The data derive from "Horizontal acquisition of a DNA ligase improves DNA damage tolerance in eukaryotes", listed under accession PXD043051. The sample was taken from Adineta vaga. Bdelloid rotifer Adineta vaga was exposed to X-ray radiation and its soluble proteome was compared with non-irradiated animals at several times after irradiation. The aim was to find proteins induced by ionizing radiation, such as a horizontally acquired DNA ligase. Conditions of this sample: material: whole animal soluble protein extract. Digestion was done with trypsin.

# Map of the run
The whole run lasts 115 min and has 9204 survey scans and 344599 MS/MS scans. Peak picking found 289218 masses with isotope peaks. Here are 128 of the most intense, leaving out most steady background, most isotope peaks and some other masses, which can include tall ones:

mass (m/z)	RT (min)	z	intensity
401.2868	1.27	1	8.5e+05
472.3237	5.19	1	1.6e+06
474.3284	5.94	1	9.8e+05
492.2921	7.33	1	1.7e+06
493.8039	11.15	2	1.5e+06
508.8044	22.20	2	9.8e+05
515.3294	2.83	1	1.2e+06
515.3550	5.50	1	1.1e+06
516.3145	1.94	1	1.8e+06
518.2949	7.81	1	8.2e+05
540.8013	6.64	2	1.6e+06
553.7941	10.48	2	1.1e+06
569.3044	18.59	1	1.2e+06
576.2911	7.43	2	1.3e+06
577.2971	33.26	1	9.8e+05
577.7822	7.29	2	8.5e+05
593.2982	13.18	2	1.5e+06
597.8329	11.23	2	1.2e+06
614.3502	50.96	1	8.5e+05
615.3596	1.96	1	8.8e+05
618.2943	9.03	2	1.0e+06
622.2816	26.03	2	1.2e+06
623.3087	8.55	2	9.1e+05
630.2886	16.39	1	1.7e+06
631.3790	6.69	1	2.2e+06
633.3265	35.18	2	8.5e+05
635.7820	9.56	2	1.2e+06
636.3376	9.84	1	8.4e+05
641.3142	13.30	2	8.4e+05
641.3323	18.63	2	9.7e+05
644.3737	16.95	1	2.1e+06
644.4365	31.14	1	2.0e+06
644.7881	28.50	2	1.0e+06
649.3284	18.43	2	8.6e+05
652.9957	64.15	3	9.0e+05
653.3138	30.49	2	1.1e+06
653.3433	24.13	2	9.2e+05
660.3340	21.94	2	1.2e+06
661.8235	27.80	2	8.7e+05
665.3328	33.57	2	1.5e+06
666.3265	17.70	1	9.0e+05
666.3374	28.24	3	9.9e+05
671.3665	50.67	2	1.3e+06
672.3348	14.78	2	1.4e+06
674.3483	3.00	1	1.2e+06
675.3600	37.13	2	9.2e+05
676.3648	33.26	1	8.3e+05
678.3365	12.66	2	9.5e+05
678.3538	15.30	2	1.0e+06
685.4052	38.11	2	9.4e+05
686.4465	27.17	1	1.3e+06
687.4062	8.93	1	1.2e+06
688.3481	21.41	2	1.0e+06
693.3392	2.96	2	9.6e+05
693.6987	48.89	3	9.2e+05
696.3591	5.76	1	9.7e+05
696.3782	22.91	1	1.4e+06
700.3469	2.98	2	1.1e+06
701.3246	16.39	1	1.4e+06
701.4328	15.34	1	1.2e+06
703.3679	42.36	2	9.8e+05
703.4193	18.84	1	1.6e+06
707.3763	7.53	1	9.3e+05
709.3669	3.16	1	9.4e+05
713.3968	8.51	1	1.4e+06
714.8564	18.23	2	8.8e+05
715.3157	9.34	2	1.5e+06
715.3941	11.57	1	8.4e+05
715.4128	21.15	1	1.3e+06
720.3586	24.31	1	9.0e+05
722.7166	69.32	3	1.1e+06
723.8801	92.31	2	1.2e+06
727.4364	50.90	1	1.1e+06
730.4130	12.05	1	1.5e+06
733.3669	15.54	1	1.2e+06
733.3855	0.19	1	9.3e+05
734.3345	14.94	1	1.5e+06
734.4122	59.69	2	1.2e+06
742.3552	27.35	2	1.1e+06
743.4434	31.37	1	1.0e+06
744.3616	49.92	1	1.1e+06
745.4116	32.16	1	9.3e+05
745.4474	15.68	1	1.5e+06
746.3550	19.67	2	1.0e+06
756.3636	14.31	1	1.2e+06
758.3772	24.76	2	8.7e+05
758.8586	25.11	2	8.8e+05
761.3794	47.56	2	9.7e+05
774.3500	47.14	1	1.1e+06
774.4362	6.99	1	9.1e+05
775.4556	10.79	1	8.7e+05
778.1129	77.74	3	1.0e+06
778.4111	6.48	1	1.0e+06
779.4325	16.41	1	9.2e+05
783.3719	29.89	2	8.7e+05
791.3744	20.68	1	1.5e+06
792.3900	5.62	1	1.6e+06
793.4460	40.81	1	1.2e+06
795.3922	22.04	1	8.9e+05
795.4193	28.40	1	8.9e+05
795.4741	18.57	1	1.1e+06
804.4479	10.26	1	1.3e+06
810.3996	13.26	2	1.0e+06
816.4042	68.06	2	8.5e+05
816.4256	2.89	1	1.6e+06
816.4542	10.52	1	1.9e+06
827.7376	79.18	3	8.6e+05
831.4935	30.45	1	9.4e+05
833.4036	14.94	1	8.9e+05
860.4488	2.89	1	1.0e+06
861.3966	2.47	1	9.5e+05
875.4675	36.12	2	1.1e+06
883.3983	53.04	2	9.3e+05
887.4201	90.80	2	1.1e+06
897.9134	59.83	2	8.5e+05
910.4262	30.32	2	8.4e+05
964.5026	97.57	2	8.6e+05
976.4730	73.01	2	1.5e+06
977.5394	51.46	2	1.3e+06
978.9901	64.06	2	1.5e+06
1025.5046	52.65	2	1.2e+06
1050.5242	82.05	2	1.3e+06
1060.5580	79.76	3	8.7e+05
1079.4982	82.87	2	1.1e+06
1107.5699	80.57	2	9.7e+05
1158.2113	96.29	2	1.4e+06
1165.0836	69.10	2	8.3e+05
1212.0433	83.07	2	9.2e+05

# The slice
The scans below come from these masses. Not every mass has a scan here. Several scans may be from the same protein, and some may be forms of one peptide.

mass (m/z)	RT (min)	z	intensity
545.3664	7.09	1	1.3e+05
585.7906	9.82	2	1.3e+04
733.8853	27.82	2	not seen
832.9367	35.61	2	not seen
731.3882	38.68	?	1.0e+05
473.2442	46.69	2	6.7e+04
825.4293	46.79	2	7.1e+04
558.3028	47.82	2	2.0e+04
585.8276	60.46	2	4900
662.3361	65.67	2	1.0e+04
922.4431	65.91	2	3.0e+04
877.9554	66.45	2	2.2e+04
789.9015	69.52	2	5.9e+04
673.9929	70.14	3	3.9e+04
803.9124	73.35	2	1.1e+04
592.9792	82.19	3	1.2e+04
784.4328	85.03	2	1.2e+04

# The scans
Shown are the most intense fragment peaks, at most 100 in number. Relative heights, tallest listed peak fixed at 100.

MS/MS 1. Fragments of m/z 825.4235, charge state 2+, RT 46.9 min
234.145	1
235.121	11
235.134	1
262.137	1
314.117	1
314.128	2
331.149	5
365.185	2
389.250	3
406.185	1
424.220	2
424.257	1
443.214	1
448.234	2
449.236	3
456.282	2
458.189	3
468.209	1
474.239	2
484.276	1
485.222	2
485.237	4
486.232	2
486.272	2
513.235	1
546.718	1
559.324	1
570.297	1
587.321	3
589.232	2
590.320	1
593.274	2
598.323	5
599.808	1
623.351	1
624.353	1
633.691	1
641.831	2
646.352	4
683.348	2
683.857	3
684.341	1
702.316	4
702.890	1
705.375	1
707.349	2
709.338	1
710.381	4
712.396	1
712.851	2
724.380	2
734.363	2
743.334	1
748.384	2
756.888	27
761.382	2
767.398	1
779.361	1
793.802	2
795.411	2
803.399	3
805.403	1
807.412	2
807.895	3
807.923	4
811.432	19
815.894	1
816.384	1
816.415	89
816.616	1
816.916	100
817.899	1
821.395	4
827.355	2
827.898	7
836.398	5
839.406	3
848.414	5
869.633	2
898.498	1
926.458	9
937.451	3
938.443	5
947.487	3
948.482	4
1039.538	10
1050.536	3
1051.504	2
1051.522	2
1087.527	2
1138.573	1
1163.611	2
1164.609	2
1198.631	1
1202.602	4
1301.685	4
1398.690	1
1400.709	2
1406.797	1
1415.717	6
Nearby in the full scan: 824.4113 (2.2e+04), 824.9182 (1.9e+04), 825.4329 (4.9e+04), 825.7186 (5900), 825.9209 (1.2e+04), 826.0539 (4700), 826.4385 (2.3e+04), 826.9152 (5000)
Top hit: HPNVYIDTSAYTIR - confident, 99%
From: 2-amino-3-carboxymuconate-6-semialdehyde decarboxylase (EDS130_LOCUS1753, A0A815HQH2, Adineta ricciae)
Fragment matches: 235.121 [b2] | 331.149 [b3-H2O] | 389.250 [y3] | 448.234 [b4] | 449.236 [internal-AYTI] | 474.239 [internal-PNVY] | 587.321 [internal-PNVYI] | 593.274 [b5-H2O] | 623.351 [y5] | 707.349 [b6-NH3] | 710.381 [y6] | 724.380 [b6] | 748.384 [y13-NH3++] | 756.888 [y13++] | 811.432 [y7] | 816.415 [p-H2O++] | 816.916 [p-NH3++] | 821.395 [b7-H2O] | 839.406 [b7] | 926.458 [y8] | 1039.538 [y9] | 1202.602 [y10] | 1301.685 [y11] | 1398.690 [y12-NH3] | 1415.717 [y12]
Probable co-eluting peptide: NQLELITGAQSQSMK, 2+, precursor 824.42. Ions: 365.185 [y3] | 485.237 [b4] | 598.323 [b5] | 836.398 [y8] | 1163.611 [y11]

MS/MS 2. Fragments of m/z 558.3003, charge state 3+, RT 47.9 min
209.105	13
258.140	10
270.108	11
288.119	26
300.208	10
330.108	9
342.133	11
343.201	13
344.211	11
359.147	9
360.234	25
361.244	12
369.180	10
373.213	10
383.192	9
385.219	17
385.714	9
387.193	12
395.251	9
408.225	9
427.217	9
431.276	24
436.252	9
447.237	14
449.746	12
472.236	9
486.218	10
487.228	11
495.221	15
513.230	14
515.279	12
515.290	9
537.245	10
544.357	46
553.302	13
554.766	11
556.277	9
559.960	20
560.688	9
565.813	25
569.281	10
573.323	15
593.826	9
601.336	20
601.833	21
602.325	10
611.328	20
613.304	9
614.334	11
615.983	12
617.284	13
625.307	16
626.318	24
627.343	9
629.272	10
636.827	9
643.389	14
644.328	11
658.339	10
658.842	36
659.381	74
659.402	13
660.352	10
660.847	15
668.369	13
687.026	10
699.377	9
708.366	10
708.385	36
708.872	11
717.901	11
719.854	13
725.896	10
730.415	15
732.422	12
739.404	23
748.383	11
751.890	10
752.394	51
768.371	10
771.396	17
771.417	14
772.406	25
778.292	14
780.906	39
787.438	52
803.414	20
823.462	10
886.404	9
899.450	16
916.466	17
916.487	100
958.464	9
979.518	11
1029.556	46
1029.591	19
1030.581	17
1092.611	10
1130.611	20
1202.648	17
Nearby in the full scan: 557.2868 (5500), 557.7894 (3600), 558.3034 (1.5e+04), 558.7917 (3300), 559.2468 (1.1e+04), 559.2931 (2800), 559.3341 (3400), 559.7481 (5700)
Top hit: not identified

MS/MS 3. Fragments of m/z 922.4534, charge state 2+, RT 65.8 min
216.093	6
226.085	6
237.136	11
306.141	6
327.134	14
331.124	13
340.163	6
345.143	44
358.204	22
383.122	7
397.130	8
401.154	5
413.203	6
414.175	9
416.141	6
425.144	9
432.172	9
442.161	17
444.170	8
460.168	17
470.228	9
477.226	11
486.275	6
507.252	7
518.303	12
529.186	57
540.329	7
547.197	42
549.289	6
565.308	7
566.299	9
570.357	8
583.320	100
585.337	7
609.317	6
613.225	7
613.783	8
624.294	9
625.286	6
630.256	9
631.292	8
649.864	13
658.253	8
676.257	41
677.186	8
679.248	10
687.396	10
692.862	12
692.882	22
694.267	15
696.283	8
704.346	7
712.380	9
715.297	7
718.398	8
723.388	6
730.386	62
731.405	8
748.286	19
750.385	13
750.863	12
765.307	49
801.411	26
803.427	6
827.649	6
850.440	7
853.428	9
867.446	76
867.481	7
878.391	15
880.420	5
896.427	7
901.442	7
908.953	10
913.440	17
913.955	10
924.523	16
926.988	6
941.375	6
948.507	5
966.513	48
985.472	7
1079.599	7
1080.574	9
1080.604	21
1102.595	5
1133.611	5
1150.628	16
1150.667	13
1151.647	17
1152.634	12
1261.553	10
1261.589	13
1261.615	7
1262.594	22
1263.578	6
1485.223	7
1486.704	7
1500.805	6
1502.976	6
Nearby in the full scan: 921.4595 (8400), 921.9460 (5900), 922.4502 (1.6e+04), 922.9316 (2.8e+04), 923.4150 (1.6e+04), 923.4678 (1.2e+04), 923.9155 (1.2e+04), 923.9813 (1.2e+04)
Top hit: (fo)-TNTDSFAIVHFPQNPK - fairly confident, 85%
From: Uncharacterized protein (BJG266_LOCUS3507, A0A813NPW7, Adineta steineri)
Fragment matches: 226.085 [b2-H2O] | 237.136 [internal-VH] | 327.134 [b3-H2O] | 331.124 [internal-NTD] | 340.163 [internal-PQN] | 345.143 [b3] | 358.204 [y3] | 432.172 [a4] | 442.161 [b4-H2O] | 460.168 [b4] | 486.275 [y4] | 529.186 [b5-H2O] | 547.197 [b5] | 566.299 [y5-NH3] | 583.320 [y5] | 631.292 [b11++] | 676.257 [b6-H2O] | 692.882 [y12++] | 694.267 [b6] | 730.386 [y6] | 748.286 [b7-NH3] | 750.385 [y13++] | 765.307 [b7] | 867.446 [y7] | 878.391 [b8] | 913.440 [p-H2O++] | 913.955 [p-NH3++] | 966.513 [y8] | 1079.599 [y9] | 1133.611 [y10-NH3] | 1150.628 [y10] | 1261.589 [b11] | 1486.704 [b13]

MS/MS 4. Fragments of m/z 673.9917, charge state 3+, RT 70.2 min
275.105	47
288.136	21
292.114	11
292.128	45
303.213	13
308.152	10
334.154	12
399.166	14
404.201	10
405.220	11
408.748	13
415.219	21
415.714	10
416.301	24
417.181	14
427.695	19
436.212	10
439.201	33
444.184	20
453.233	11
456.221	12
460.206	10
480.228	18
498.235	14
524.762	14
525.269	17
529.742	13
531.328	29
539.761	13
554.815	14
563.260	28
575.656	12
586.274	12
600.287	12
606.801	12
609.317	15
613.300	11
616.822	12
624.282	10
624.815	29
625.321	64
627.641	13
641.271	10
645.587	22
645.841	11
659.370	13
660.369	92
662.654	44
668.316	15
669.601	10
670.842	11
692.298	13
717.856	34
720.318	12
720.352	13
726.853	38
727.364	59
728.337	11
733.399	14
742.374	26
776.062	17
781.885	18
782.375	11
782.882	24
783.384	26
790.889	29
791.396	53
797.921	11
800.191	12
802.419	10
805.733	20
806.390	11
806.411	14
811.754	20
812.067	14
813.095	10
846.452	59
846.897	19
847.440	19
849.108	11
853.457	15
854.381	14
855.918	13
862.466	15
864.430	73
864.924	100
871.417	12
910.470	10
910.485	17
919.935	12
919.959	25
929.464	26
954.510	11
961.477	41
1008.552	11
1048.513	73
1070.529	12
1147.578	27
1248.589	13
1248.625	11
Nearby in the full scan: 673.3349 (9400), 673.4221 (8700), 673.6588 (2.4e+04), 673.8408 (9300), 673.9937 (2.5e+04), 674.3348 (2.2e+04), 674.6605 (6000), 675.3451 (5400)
Top hit: YQFEGFTVSDWEDIKR - confident, 99%
From: beta-glucosidase (KXQ929_LOCUS33706, A0A819U0F5, Adineta steineri)
Fragment matches: 275.105 [b2-NH3] | 292.128 [b2] | 303.213 [y2] | 415.219 [y6-NH3++] | 416.301 [y3] | 439.201 [b3] | 524.762 [y8++] | 531.328 [y4] | 624.815 [y10++] | 660.369 [y5] | 668.316 [p-NH3+++] | 717.856 [y12-H2O++] | 726.853 [y12++] | 782.375 [y13-H2O++] | 782.882 [y13-NH3++] | 783.384 [y13-NH3++ 13C] | 791.396 [y13++] | 846.452 [y6] | 855.918 [y14-H2O++] | 864.924 [y14++] | 919.935 [y15-H2O++] | 961.477 [y7] | 1048.513 [y8] | 1147.578 [y9] | 1248.625 [y10]

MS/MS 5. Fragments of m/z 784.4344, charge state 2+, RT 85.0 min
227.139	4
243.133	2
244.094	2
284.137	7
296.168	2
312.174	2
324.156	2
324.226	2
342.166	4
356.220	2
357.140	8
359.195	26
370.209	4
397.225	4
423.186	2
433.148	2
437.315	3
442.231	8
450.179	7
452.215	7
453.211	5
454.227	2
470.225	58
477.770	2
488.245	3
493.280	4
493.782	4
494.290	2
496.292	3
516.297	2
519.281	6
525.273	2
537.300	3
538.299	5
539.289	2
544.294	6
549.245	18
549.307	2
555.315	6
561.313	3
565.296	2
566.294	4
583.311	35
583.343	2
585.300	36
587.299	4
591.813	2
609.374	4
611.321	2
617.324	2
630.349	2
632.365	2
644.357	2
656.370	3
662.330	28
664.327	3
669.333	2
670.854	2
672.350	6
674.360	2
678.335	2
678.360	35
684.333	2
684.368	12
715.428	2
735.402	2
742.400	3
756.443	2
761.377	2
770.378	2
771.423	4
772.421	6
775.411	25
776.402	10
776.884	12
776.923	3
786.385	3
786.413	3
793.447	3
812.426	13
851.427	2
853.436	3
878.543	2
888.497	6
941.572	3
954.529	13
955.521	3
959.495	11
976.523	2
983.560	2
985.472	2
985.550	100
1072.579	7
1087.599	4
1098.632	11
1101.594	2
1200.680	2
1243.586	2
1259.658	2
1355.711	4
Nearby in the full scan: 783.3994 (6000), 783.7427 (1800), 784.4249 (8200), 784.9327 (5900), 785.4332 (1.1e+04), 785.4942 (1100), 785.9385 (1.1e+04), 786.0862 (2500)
Top hit: VLPWLFQVPPTDR - confident, 99%
From: 2-amino-3-carboxymuconate-6-semialdehyde decarboxylase (EDS130_LOCUS1753, A0A815HQH2, Adineta ricciae)
Fragment matches: 488.245 [y4] | 496.292 [b4] | 585.300 [y5] | 609.374 [b5] | 678.360 [y11++] | 684.368 [y6] | 756.443 [b6] | 812.426 [y7] | 959.495 [y8] | 1072.579 [y9] | 1355.711 [y11]

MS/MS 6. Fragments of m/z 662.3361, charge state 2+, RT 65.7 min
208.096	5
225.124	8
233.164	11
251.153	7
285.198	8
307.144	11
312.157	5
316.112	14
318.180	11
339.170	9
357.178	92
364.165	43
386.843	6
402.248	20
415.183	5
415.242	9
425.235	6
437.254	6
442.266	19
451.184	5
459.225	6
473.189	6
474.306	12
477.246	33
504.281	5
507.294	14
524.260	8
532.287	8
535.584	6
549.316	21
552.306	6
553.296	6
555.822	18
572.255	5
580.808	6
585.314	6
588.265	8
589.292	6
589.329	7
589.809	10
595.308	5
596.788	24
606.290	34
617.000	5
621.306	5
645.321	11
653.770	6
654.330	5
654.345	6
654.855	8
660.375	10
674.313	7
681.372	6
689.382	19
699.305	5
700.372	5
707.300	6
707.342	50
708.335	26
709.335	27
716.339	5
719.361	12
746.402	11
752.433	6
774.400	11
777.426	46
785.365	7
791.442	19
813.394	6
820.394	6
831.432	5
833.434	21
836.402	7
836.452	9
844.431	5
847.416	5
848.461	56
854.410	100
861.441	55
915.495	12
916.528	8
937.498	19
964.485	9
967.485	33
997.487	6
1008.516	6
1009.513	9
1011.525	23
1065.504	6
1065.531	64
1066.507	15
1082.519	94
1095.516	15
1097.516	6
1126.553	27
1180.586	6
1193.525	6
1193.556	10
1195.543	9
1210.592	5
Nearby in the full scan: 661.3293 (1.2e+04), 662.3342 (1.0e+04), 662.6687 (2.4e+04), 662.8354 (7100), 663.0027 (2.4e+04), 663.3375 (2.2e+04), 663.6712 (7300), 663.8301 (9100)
Top hit: LQDIFTELGC(cam)K - confident, 99%
From: Uncharacterized protein (BJG266_LOCUS3507, A0A813NPW7, Adineta steineri)
Fragment matches: 225.124 [b2-NH3] | 307.144 [y2] | 339.170 [b3-H2O] | 357.178 [b3] | 364.165 [y3] | 477.246 [y4] | 596.788 [y10-H2O++] | 606.290 [y5] | 700.372 [b6-H2O] | 707.342 [y6] | 836.402 [y7-H2O] | 847.416 [b7] | 854.410 [y7] | 967.485 [y8] | 1065.504 [y9-NH3] | 1082.519 [y9] | 1193.556 [y10-NH3] | 1210.592 [y10]

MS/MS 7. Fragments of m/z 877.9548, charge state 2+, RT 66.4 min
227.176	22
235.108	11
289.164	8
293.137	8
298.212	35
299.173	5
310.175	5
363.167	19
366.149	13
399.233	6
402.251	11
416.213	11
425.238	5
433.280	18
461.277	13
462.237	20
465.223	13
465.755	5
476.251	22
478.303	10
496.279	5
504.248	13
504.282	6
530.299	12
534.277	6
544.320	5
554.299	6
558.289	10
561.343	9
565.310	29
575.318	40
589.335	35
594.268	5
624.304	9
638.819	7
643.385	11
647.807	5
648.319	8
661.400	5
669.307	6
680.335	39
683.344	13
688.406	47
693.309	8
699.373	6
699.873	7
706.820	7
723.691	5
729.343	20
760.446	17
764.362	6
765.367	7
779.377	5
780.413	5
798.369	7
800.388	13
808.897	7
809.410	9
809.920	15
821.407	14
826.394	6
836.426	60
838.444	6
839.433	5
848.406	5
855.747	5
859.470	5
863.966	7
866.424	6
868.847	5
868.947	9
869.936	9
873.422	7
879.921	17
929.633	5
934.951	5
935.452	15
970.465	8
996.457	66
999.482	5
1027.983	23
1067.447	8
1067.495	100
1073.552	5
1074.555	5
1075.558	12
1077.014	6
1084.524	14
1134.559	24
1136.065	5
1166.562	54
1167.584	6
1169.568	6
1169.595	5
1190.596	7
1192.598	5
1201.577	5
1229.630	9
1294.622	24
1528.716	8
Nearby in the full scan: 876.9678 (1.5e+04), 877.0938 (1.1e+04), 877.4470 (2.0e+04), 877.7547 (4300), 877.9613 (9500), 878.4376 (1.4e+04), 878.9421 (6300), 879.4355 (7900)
Top hit: LIAYQVAC(cam)GVDYLNR - confident, 99%
From: Uncharacterized protein (JYZ213_LOCUS12731, A0A814CJF3, Adineta steineri)
Fragment matches: 227.176 [b2] | 235.108 [internal-AY] | 289.164 [y2] | 298.212 [b3] | 299.173 [internal-QVA] | 363.167 [internal-AYQ] | 402.251 [y3] | 433.280 [a4] | 461.277 [b4] | 462.237 [internal-AYQV] | 476.251 [internal-IAYQ] | 561.343 [a5] | 565.310 [y4] | 589.335 [b5] | 680.335 [y5] | 688.406 [b6] | 729.343 [y12++] | 821.407 [y14++] | 836.426 [y7] | 868.947 [p-H2O++] | 996.457 [y8] | 1067.495 [y9] | 1075.558 [b10] | 1166.562 [y10] | 1190.596 [b11] | 1294.622 [y11] | 1528.716 [y13]

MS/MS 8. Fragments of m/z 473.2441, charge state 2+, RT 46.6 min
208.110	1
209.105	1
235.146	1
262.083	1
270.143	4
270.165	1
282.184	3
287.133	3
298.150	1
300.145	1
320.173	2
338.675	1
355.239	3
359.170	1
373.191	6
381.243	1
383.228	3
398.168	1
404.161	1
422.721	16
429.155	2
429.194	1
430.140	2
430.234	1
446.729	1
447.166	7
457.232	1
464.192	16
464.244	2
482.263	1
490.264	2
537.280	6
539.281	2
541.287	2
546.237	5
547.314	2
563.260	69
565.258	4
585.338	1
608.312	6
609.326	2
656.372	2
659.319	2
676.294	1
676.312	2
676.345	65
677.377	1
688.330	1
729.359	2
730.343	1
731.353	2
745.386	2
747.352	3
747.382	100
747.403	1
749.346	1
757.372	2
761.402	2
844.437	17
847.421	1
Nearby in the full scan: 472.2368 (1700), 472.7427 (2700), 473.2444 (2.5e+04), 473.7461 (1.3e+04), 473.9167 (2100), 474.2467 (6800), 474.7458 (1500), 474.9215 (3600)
Top hit: TPAWISDR - confident, 98%
From: beta-glucosidase (KXQ929_LOCUS33706, A0A819U0F5, Adineta steineri)
Fragment matches: 270.143 [b3] | 338.675 [y5++] | 359.170 [y3-H2O] | 422.721 [y7++] | 464.244 [p-H2O++] | 490.264 [y4] | 659.319 [y5-NH3] | 676.345 [y5] | 747.382 [y6] | 844.437 [y7]

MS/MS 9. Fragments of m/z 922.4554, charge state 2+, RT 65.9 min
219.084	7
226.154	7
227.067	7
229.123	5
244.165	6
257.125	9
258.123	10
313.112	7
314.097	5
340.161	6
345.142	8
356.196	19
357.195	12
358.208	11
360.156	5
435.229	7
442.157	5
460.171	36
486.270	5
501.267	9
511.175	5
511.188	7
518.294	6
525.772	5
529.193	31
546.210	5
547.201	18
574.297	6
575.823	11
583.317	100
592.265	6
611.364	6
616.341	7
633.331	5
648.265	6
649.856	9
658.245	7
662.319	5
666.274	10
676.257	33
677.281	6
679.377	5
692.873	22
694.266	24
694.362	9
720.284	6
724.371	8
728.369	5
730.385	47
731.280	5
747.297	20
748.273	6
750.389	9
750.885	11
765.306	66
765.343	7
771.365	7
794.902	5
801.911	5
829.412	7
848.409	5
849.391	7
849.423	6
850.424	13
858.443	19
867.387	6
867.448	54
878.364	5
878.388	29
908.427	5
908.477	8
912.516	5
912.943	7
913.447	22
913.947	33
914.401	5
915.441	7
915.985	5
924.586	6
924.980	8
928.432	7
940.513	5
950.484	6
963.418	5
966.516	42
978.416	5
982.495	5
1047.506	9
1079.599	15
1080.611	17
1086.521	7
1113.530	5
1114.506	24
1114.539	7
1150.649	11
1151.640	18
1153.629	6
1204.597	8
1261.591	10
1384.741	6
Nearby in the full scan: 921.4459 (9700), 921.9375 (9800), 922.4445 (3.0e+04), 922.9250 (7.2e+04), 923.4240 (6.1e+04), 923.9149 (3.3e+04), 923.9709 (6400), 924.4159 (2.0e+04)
Same precursor as scan 3 and at about the same time. The peaks in common include scan 3's y5, y6, y7, y8, y9, y10, y12++ and y13++.
Top hit: (fo)-TNTDSFAIVHFPQNPK - tentative, 55% or T(fo)NTDSFAIVHFPQNPK - doubtful, 25% or TNT(fo)DSFAIVHFPQNPK - doubtful, 5%
The fragments leave the site open.
From: Uncharacterized protein (BJG266_LOCUS3507, A0A813NPW7, Adineta steineri)
Fragment matches for the leading candidate: 226.154 [y2-H2O] | 227.067 [b2-NH3] | 244.165 [y2] | 340.161 [internal-PQN] | 345.142 [b3] | 358.208 [y3] | 442.157 [b4-H2O] | 460.171 [b4] | 486.270 [y4] | 529.193 [b5-H2O] | 547.201 [b5] | 575.823 [y10++] | 583.317 [y5] | 666.274 [a6] | 676.257 [b6-H2O] | 692.873 [y12++] | 694.266 [b6] | 730.385 [y6] | 747.297 [b7-H2O] | 748.273 [b7-NH3] | 750.389 [y13++] | 750.885 [y13++ 13C] | 765.306 [b7] | 849.391 [b15++] | 849.423 [y15-NH3++] | 850.424 [y7-NH3] | 867.448 [y7] | 878.388 [b8] | 913.447 [p-H2O++] | 913.947 [p-NH3++] | 966.516 [y8] | 1079.599 [y9] | 1080.611 [y9 13C] | 1086.521 [a10] | 1114.506 [b10] | 1150.649 [y10] | 1261.591 [b11] | 1384.741 [y12]

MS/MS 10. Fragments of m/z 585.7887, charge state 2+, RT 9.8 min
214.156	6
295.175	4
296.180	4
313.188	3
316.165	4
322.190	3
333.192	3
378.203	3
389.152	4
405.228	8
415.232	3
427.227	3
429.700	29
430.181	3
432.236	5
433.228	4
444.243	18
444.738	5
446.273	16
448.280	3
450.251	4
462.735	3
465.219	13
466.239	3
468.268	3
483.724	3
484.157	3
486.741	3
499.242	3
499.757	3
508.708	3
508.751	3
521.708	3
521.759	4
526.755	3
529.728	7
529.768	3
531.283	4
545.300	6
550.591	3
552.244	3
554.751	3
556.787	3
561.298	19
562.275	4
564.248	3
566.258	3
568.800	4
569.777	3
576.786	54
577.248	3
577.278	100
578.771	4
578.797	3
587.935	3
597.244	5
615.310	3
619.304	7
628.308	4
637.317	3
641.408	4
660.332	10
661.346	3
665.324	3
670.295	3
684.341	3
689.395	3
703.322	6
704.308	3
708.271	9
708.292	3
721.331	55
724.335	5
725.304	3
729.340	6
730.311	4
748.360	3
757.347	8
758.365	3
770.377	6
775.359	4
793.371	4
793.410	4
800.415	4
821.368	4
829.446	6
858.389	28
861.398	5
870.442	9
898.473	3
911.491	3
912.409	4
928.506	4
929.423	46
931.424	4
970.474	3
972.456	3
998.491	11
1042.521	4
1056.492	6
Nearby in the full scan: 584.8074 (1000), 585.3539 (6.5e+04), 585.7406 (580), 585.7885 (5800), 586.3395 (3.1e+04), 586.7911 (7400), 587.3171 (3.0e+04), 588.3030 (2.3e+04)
Top hit: QIAHC(cam)DIASR - leaning, 70% or QIAHC(cam)DLASR - doubtful, 30%
I/L variants: identical fragment masses.
From: Uncharacterized protein (JYZ213_LOCUS12731, A0A814CJF3, Adineta steineri)
Fragment matches for the leading candidate: 214.156 [a2] | 295.175 [b3-H2O] | 313.188 [b3] | 316.165 [y3-NH3] | 322.190 [internal-IAH] | 333.192 [y3] | 389.152 [internal-C(cam)DI] | 429.700 [y7++] | 432.236 [b4-H2O] | 433.228 [b4-NH3] | 446.273 [y4] | 450.251 [b4] | 465.219 [y8++] | 521.759 [y9++] | 561.298 [y5] | 576.786 [p-H2O++] | 577.278 [p-NH3++] | 703.322 [y6-H2O] | 704.308 [y6-NH3] | 708.271 [b6-NH3] | 721.331 [y6] | 725.304 [b6] | 821.368 [b7-NH3] | 858.389 [y7] | 912.409 [y8-NH3] | 929.423 [y8] | 1042.521 [y9]

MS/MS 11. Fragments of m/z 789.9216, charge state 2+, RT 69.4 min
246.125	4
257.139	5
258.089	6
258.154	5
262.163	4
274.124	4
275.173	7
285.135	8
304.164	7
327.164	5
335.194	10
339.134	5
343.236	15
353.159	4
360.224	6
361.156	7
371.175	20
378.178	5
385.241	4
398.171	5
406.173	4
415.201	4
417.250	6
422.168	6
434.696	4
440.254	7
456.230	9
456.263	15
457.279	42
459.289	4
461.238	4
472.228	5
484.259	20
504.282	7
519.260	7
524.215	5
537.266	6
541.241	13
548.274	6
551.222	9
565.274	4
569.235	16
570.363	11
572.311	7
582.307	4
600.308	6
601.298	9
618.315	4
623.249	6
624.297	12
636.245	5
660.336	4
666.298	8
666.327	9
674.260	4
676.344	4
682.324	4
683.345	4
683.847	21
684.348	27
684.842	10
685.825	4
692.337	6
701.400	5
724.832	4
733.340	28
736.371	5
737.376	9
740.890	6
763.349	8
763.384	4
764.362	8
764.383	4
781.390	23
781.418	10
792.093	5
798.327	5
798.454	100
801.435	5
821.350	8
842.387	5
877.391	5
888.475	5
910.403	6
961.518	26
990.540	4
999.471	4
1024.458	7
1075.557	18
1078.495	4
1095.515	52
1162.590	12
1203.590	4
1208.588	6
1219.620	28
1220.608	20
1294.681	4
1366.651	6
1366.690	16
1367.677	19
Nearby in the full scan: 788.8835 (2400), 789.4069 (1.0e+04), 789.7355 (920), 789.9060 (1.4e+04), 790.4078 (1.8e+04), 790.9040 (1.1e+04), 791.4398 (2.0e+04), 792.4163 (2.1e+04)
Top hit: VLFGSNYPMINPVK - confident, 99%
From: 2-amino-3-carboxymuconate-6-semialdehyde decarboxylase (EDS130_LOCUS1753, A0A815HQH2, Adineta ricciae)
Fragment matches: 343.236 [y3] | 360.224 [b3] | 406.173 [internal-FGSN] | 417.250 [b4] | 422.168 [internal-GSNY] | 440.254 [y4-NH3] | 456.230 [internal-PMIN] | 457.279 [y4] | 504.282 [b5] | 570.363 [y5] | 600.308 [b6-H2O] | 601.298 [b6-NH3] | 618.315 [b6] | 683.847 [y12++] | 684.348 [y12++ 13C] | 701.400 [y6] | 763.384 [b7-H2O] | 764.362 [b7-NH3] | 781.390 [b7] | 781.418 [p-NH3++] | 798.454 [y7] | 961.518 [y8] | 1075.557 [y9] | 1162.590 [y10] | 1219.620 [y11] | 1366.690 [y12]

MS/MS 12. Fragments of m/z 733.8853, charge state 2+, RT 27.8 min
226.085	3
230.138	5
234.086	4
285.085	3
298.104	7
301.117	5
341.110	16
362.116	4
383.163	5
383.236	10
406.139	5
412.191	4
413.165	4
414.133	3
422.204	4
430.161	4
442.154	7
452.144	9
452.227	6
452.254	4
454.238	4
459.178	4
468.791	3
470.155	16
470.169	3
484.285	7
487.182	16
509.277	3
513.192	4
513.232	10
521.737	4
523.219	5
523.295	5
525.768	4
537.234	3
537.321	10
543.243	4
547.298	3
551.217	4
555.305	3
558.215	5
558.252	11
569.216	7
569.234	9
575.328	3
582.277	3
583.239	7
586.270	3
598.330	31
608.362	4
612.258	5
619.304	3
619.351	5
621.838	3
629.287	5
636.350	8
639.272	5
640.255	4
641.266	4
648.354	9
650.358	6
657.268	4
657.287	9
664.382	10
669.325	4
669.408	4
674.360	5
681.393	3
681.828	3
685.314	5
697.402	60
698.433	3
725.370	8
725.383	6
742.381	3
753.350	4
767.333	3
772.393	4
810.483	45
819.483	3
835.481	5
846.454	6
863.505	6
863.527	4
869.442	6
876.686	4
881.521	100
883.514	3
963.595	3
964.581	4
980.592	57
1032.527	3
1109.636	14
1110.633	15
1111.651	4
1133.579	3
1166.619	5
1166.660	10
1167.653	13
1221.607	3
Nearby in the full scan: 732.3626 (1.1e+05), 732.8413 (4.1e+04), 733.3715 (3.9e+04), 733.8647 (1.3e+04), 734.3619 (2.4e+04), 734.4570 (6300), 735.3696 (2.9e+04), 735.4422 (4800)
Top hit: GNEGEVALVNTHVK - confident, 99%
From: DNA-binding protein SMUBP-2 (JYZ213_LOCUS295, A0A813MR94, Adineta steineri)
Fragment matches: 301.117 [b3] | 341.110 [b4-NH3] | 383.236 [y3] | 430.161 [internal-NEGE] | 452.227 [internal-VNTH] | 470.155 [b5-NH3] | 484.285 [y4] | 487.182 [b5] | 569.216 [b6-NH3] | 598.330 [y5] | 639.272 [b7-H2O] | 640.255 [b7-NH3] | 648.354 [y12++] | 657.287 [b7] | 697.402 [y6] | 725.370 [p-NH3++] | 753.350 [b8-NH3] | 810.483 [y7] | 863.505 [y8-H2O] | 869.442 [b9] | 881.521 [y8] | 980.592 [y9] | 1109.636 [y10] | 1110.633 [y10 13C] | 1166.660 [y11] | 1167.653 [y11 13C] | 1221.607 [b12]

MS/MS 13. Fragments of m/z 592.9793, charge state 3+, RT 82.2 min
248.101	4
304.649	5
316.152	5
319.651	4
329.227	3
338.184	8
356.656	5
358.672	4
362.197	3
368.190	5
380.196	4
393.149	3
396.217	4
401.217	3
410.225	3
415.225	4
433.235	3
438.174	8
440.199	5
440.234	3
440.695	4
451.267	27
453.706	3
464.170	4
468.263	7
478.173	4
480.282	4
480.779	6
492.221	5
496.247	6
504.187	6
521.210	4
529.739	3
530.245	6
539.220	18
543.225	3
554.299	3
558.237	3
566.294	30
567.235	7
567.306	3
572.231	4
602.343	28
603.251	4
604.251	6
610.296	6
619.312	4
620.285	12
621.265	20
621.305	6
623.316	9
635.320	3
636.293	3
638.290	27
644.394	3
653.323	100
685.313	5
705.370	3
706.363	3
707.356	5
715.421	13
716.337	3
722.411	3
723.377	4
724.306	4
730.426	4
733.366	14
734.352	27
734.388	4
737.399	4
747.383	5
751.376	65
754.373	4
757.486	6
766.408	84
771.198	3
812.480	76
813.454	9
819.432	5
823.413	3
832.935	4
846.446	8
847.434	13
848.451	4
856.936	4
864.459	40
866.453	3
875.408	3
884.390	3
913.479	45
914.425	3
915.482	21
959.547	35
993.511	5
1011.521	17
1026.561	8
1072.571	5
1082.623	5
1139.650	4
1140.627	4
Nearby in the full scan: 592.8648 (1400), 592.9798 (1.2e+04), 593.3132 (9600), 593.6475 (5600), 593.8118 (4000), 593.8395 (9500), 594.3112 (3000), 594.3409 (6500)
Top hit: QGDHTVLLFISDIYR - confident, 99%
From: beta-glucosidase (KXQ929_LOCUS33706, A0A819U0F5, Adineta steineri)
Fragment matches: 316.152 [internal-ISD] | 319.651 [b6++] | 338.184 [y2] | 438.174 [b4] | 451.267 [y3] | 521.210 [b5-H2O] | 539.220 [b5] | 554.299 [b10-NH3++] | 566.294 [y4] | 610.296 [a6] | 620.285 [b6-H2O] | 621.265 [b6-NH3] | 635.320 [y5-H2O] | 636.293 [y5-NH3] | 638.290 [b6] | 653.323 [y5] | 723.377 [a7] | 733.366 [b7-H2O] | 734.352 [b7-NH3] | 751.376 [b7] | 766.408 [y6] | 846.446 [b8-H2O] | 847.434 [b8-NH3] | 864.459 [b8] | 913.479 [y7] | 993.511 [b9-H2O] | 1011.521 [b9] | 1026.561 [y8] | 1139.650 [y9]

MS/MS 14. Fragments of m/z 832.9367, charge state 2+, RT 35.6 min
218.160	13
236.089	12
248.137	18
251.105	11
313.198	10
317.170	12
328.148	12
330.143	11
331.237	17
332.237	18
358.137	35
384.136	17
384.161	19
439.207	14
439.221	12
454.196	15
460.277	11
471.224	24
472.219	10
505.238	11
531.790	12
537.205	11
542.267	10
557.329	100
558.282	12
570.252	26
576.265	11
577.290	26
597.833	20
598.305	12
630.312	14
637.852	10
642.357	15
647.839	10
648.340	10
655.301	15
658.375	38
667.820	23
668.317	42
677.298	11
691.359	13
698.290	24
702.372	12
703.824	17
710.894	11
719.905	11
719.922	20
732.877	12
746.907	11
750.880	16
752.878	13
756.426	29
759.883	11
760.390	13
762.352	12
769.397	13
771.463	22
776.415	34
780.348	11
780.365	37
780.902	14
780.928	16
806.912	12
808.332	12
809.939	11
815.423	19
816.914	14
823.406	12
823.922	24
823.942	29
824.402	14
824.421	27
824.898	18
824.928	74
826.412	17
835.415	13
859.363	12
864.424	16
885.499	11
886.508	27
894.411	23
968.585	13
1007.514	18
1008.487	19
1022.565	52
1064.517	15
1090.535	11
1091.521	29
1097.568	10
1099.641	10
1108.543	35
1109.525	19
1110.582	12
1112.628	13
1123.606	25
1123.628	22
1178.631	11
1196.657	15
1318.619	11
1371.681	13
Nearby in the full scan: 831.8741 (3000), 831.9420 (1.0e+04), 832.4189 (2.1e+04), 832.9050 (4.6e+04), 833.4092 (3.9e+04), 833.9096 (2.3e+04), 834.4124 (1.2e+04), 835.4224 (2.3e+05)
Top hit: NNEIATHNLTPELAK - confident, 99%
From: Uncharacterized protein (JYZ213_LOCUS12731, A0A814CJF3, Adineta steineri)
Fragment matches: 330.143 [a3] | 331.237 [y3] | 358.137 [b3] | 454.196 [b4-NH3] | 460.277 [y4] | 471.224 [b4] | 542.267 [b5] | 557.329 [y5] | 597.833 [y11++] | 658.375 [y6] | 667.820 [b12++] | 750.880 [b14-H2O++] | 759.883 [b14++] | 760.390 [b14++ 13C] | 762.352 [b7-H2O] | 771.463 [y7] | 780.365 [b7] | 823.922 [p-H2O++] | 824.421 [p-NH3++] | 885.499 [y8] | 894.411 [b8] | 1022.565 [y9] | 1090.535 [b10-H2O] | 1091.521 [b10-NH3] | 1108.543 [b10] | 1123.606 [y10]

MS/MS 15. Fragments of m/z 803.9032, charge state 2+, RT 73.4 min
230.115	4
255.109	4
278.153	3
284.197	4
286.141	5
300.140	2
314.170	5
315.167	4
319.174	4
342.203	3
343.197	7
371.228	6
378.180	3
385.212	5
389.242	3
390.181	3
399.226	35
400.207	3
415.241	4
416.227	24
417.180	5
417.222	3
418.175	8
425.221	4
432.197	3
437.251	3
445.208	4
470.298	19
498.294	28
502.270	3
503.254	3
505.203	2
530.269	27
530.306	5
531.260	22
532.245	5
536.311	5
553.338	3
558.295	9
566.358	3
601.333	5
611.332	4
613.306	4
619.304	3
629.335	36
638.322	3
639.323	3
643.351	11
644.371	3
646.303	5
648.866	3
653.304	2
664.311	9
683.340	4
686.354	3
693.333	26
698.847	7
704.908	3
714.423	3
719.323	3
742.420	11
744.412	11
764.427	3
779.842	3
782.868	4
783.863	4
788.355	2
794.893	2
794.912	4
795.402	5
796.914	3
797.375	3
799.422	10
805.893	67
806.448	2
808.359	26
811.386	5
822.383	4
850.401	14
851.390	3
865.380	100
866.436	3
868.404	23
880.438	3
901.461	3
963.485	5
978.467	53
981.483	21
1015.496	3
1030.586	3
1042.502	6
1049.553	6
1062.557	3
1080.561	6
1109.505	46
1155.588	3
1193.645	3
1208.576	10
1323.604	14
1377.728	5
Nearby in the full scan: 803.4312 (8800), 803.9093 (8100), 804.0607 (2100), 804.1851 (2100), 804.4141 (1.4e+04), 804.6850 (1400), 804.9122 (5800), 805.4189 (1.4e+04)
Top hit: ALVDVMLGDYNPSGR - leaning, 70% or ALVDVLMGDYNPSGR - doubtful, 5%
These differ by one swap of neighbours.
Fragment matches for the leading candidate: 284.197 [b3] | 286.141 [internal-LGD] | 314.170 [internal-VDV] | 319.174 [y3] | 371.228 [a4] | 399.226 [b4] | 416.227 [y4] | 417.180 [internal-MLGD] | 470.298 [a5] | 498.294 [b5] | 530.269 [y5] | 629.335 [b6] | 653.304 [y12-H2O++] | 693.333 [y6] | 714.423 [a7] | 742.420 [b7] | 794.893 [p-H2O++] | 808.359 [y7] | 865.380 [y8] | 978.467 [y9] | 1109.505 [y10] | 1208.576 [y11] | 1323.604 [y12]

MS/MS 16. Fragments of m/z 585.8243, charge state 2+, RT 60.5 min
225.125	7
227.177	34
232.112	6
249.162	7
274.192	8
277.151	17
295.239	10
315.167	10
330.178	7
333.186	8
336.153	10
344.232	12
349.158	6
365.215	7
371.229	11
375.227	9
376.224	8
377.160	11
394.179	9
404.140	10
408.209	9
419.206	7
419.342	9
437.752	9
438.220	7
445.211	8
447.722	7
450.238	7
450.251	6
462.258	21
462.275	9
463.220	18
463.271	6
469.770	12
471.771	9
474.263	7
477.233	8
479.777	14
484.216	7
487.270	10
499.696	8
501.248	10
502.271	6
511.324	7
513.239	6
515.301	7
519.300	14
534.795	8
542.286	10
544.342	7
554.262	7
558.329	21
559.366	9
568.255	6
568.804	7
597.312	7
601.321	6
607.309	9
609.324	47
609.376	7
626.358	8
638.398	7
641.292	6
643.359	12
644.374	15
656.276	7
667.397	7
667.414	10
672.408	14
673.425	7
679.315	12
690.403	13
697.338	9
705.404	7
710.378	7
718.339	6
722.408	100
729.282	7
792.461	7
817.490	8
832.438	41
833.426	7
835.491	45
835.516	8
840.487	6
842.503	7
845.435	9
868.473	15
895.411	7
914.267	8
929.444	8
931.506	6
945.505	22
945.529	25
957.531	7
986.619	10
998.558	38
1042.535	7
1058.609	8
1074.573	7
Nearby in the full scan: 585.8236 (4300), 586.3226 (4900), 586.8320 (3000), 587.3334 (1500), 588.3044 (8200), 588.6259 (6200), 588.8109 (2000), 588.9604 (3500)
Top hit: TAYILFSVEK - confident, 99%
From: HMG box domain-containing protein (BJG266_LOCUS7946, A0A813W656, Adineta steineri)
Fragment matches: 336.153 [b3] | 375.227 [y3] | 462.258 [y4] | 463.220 [internal-FSVE] | 609.324 [y5] | 722.408 [y6] | 817.490 [y7-H2O] | 835.491 [y7] | 998.558 [y8]
Probable co-eluting peptide: LLLC(cam)QVLQGK, 2+, precursor 586.35. Ions: 227.177 [b2] | 544.342 [y5] | 672.408 [y6] | 832.438 [y7] | 1058.609 [y9]

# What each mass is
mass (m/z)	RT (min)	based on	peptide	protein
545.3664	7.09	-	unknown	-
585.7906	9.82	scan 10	QIAHC(cam)DIASR (I or L uncertain)	Uncharacterized protein (A0A814CJF3)
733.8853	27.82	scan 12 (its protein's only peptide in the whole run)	GNEGEVALVNTHVK	DNA-binding protein SMUBP-2 (A0A813MR94) (rests on one peptide)
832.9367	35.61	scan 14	NNEIATHNLTPELAK	Uncharacterized protein (A0A814CJF3)
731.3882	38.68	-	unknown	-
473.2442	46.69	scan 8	TPAWISDR	beta-glucosidase (A0A819U0F5)
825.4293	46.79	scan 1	HPNVYIDTSAYTIR	2-amino-3-carboxymuconate-6-semialdehyde decarboxylase (A0A815HQH2)
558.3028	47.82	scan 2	unknown	-
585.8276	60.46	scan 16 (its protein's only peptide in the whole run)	TAYILFSVEK	HMG box domain-containing protein (A0A813W656) (rests on one peptide)
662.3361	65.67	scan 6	LQDIFTELGC(cam)K	Uncharacterized protein (A0A813NPW7)
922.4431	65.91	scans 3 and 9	(fo)-TNTDSFAIVHFPQNPK	Uncharacterized protein (A0A813NPW7)
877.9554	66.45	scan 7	LIAYQVAC(cam)GVDYLNR	Uncharacterized protein (A0A814CJF3)
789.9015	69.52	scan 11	VLFGSNYPMINPVK	2-amino-3-carboxymuconate-6-semialdehyde decarboxylase (A0A815HQH2)
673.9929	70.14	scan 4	YQFEGFTVSDWEDIKR	beta-glucosidase (A0A819U0F5)
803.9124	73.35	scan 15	ALVDVMLGDYNPSGR (uncertain)	-
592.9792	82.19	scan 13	QGDHTVLLFISDIYR	beta-glucosidase (A0A819U0F5)
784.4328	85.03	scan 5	VLPWLFQVPPTDR	2-amino-3-carboxymuconate-6-semialdehyde decarboxylase (A0A815HQH2)

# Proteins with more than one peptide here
- Scans 1, 5 and 11: 3 peptides of 2-amino-3-carboxymuconate-6-semialdehyde decarboxylase (EDS130_LOCUS1753, A0A815HQH2, Adineta ricciae). These scans cover residues 146-158, 227-240 and 258-271 of its 300 residues.
- Scans 3, 6 and 9: 2 peptides of Uncharacterized protein (BJG266_LOCUS3507, A0A813NPW7, Adineta steineri). These scans cover residues 2-17 and 342-352 of its 921 residues.
- Scans 4, 8 and 13: 3 peptides of beta-glucosidase (KXQ929_LOCUS33706, A0A819U0F5, Adineta steineri). These scans cover residues 242-249, 297-312 and 676-690 of its 761 residues.
- Scans 7, 10 and 14: 3 peptides of Uncharacterized protein (JYZ213_LOCUS12731, A0A814CJF3, Adineta steineri). These scans cover residues 1348-1362, 1364-1373 and 1415-1429 of its 1667 residues.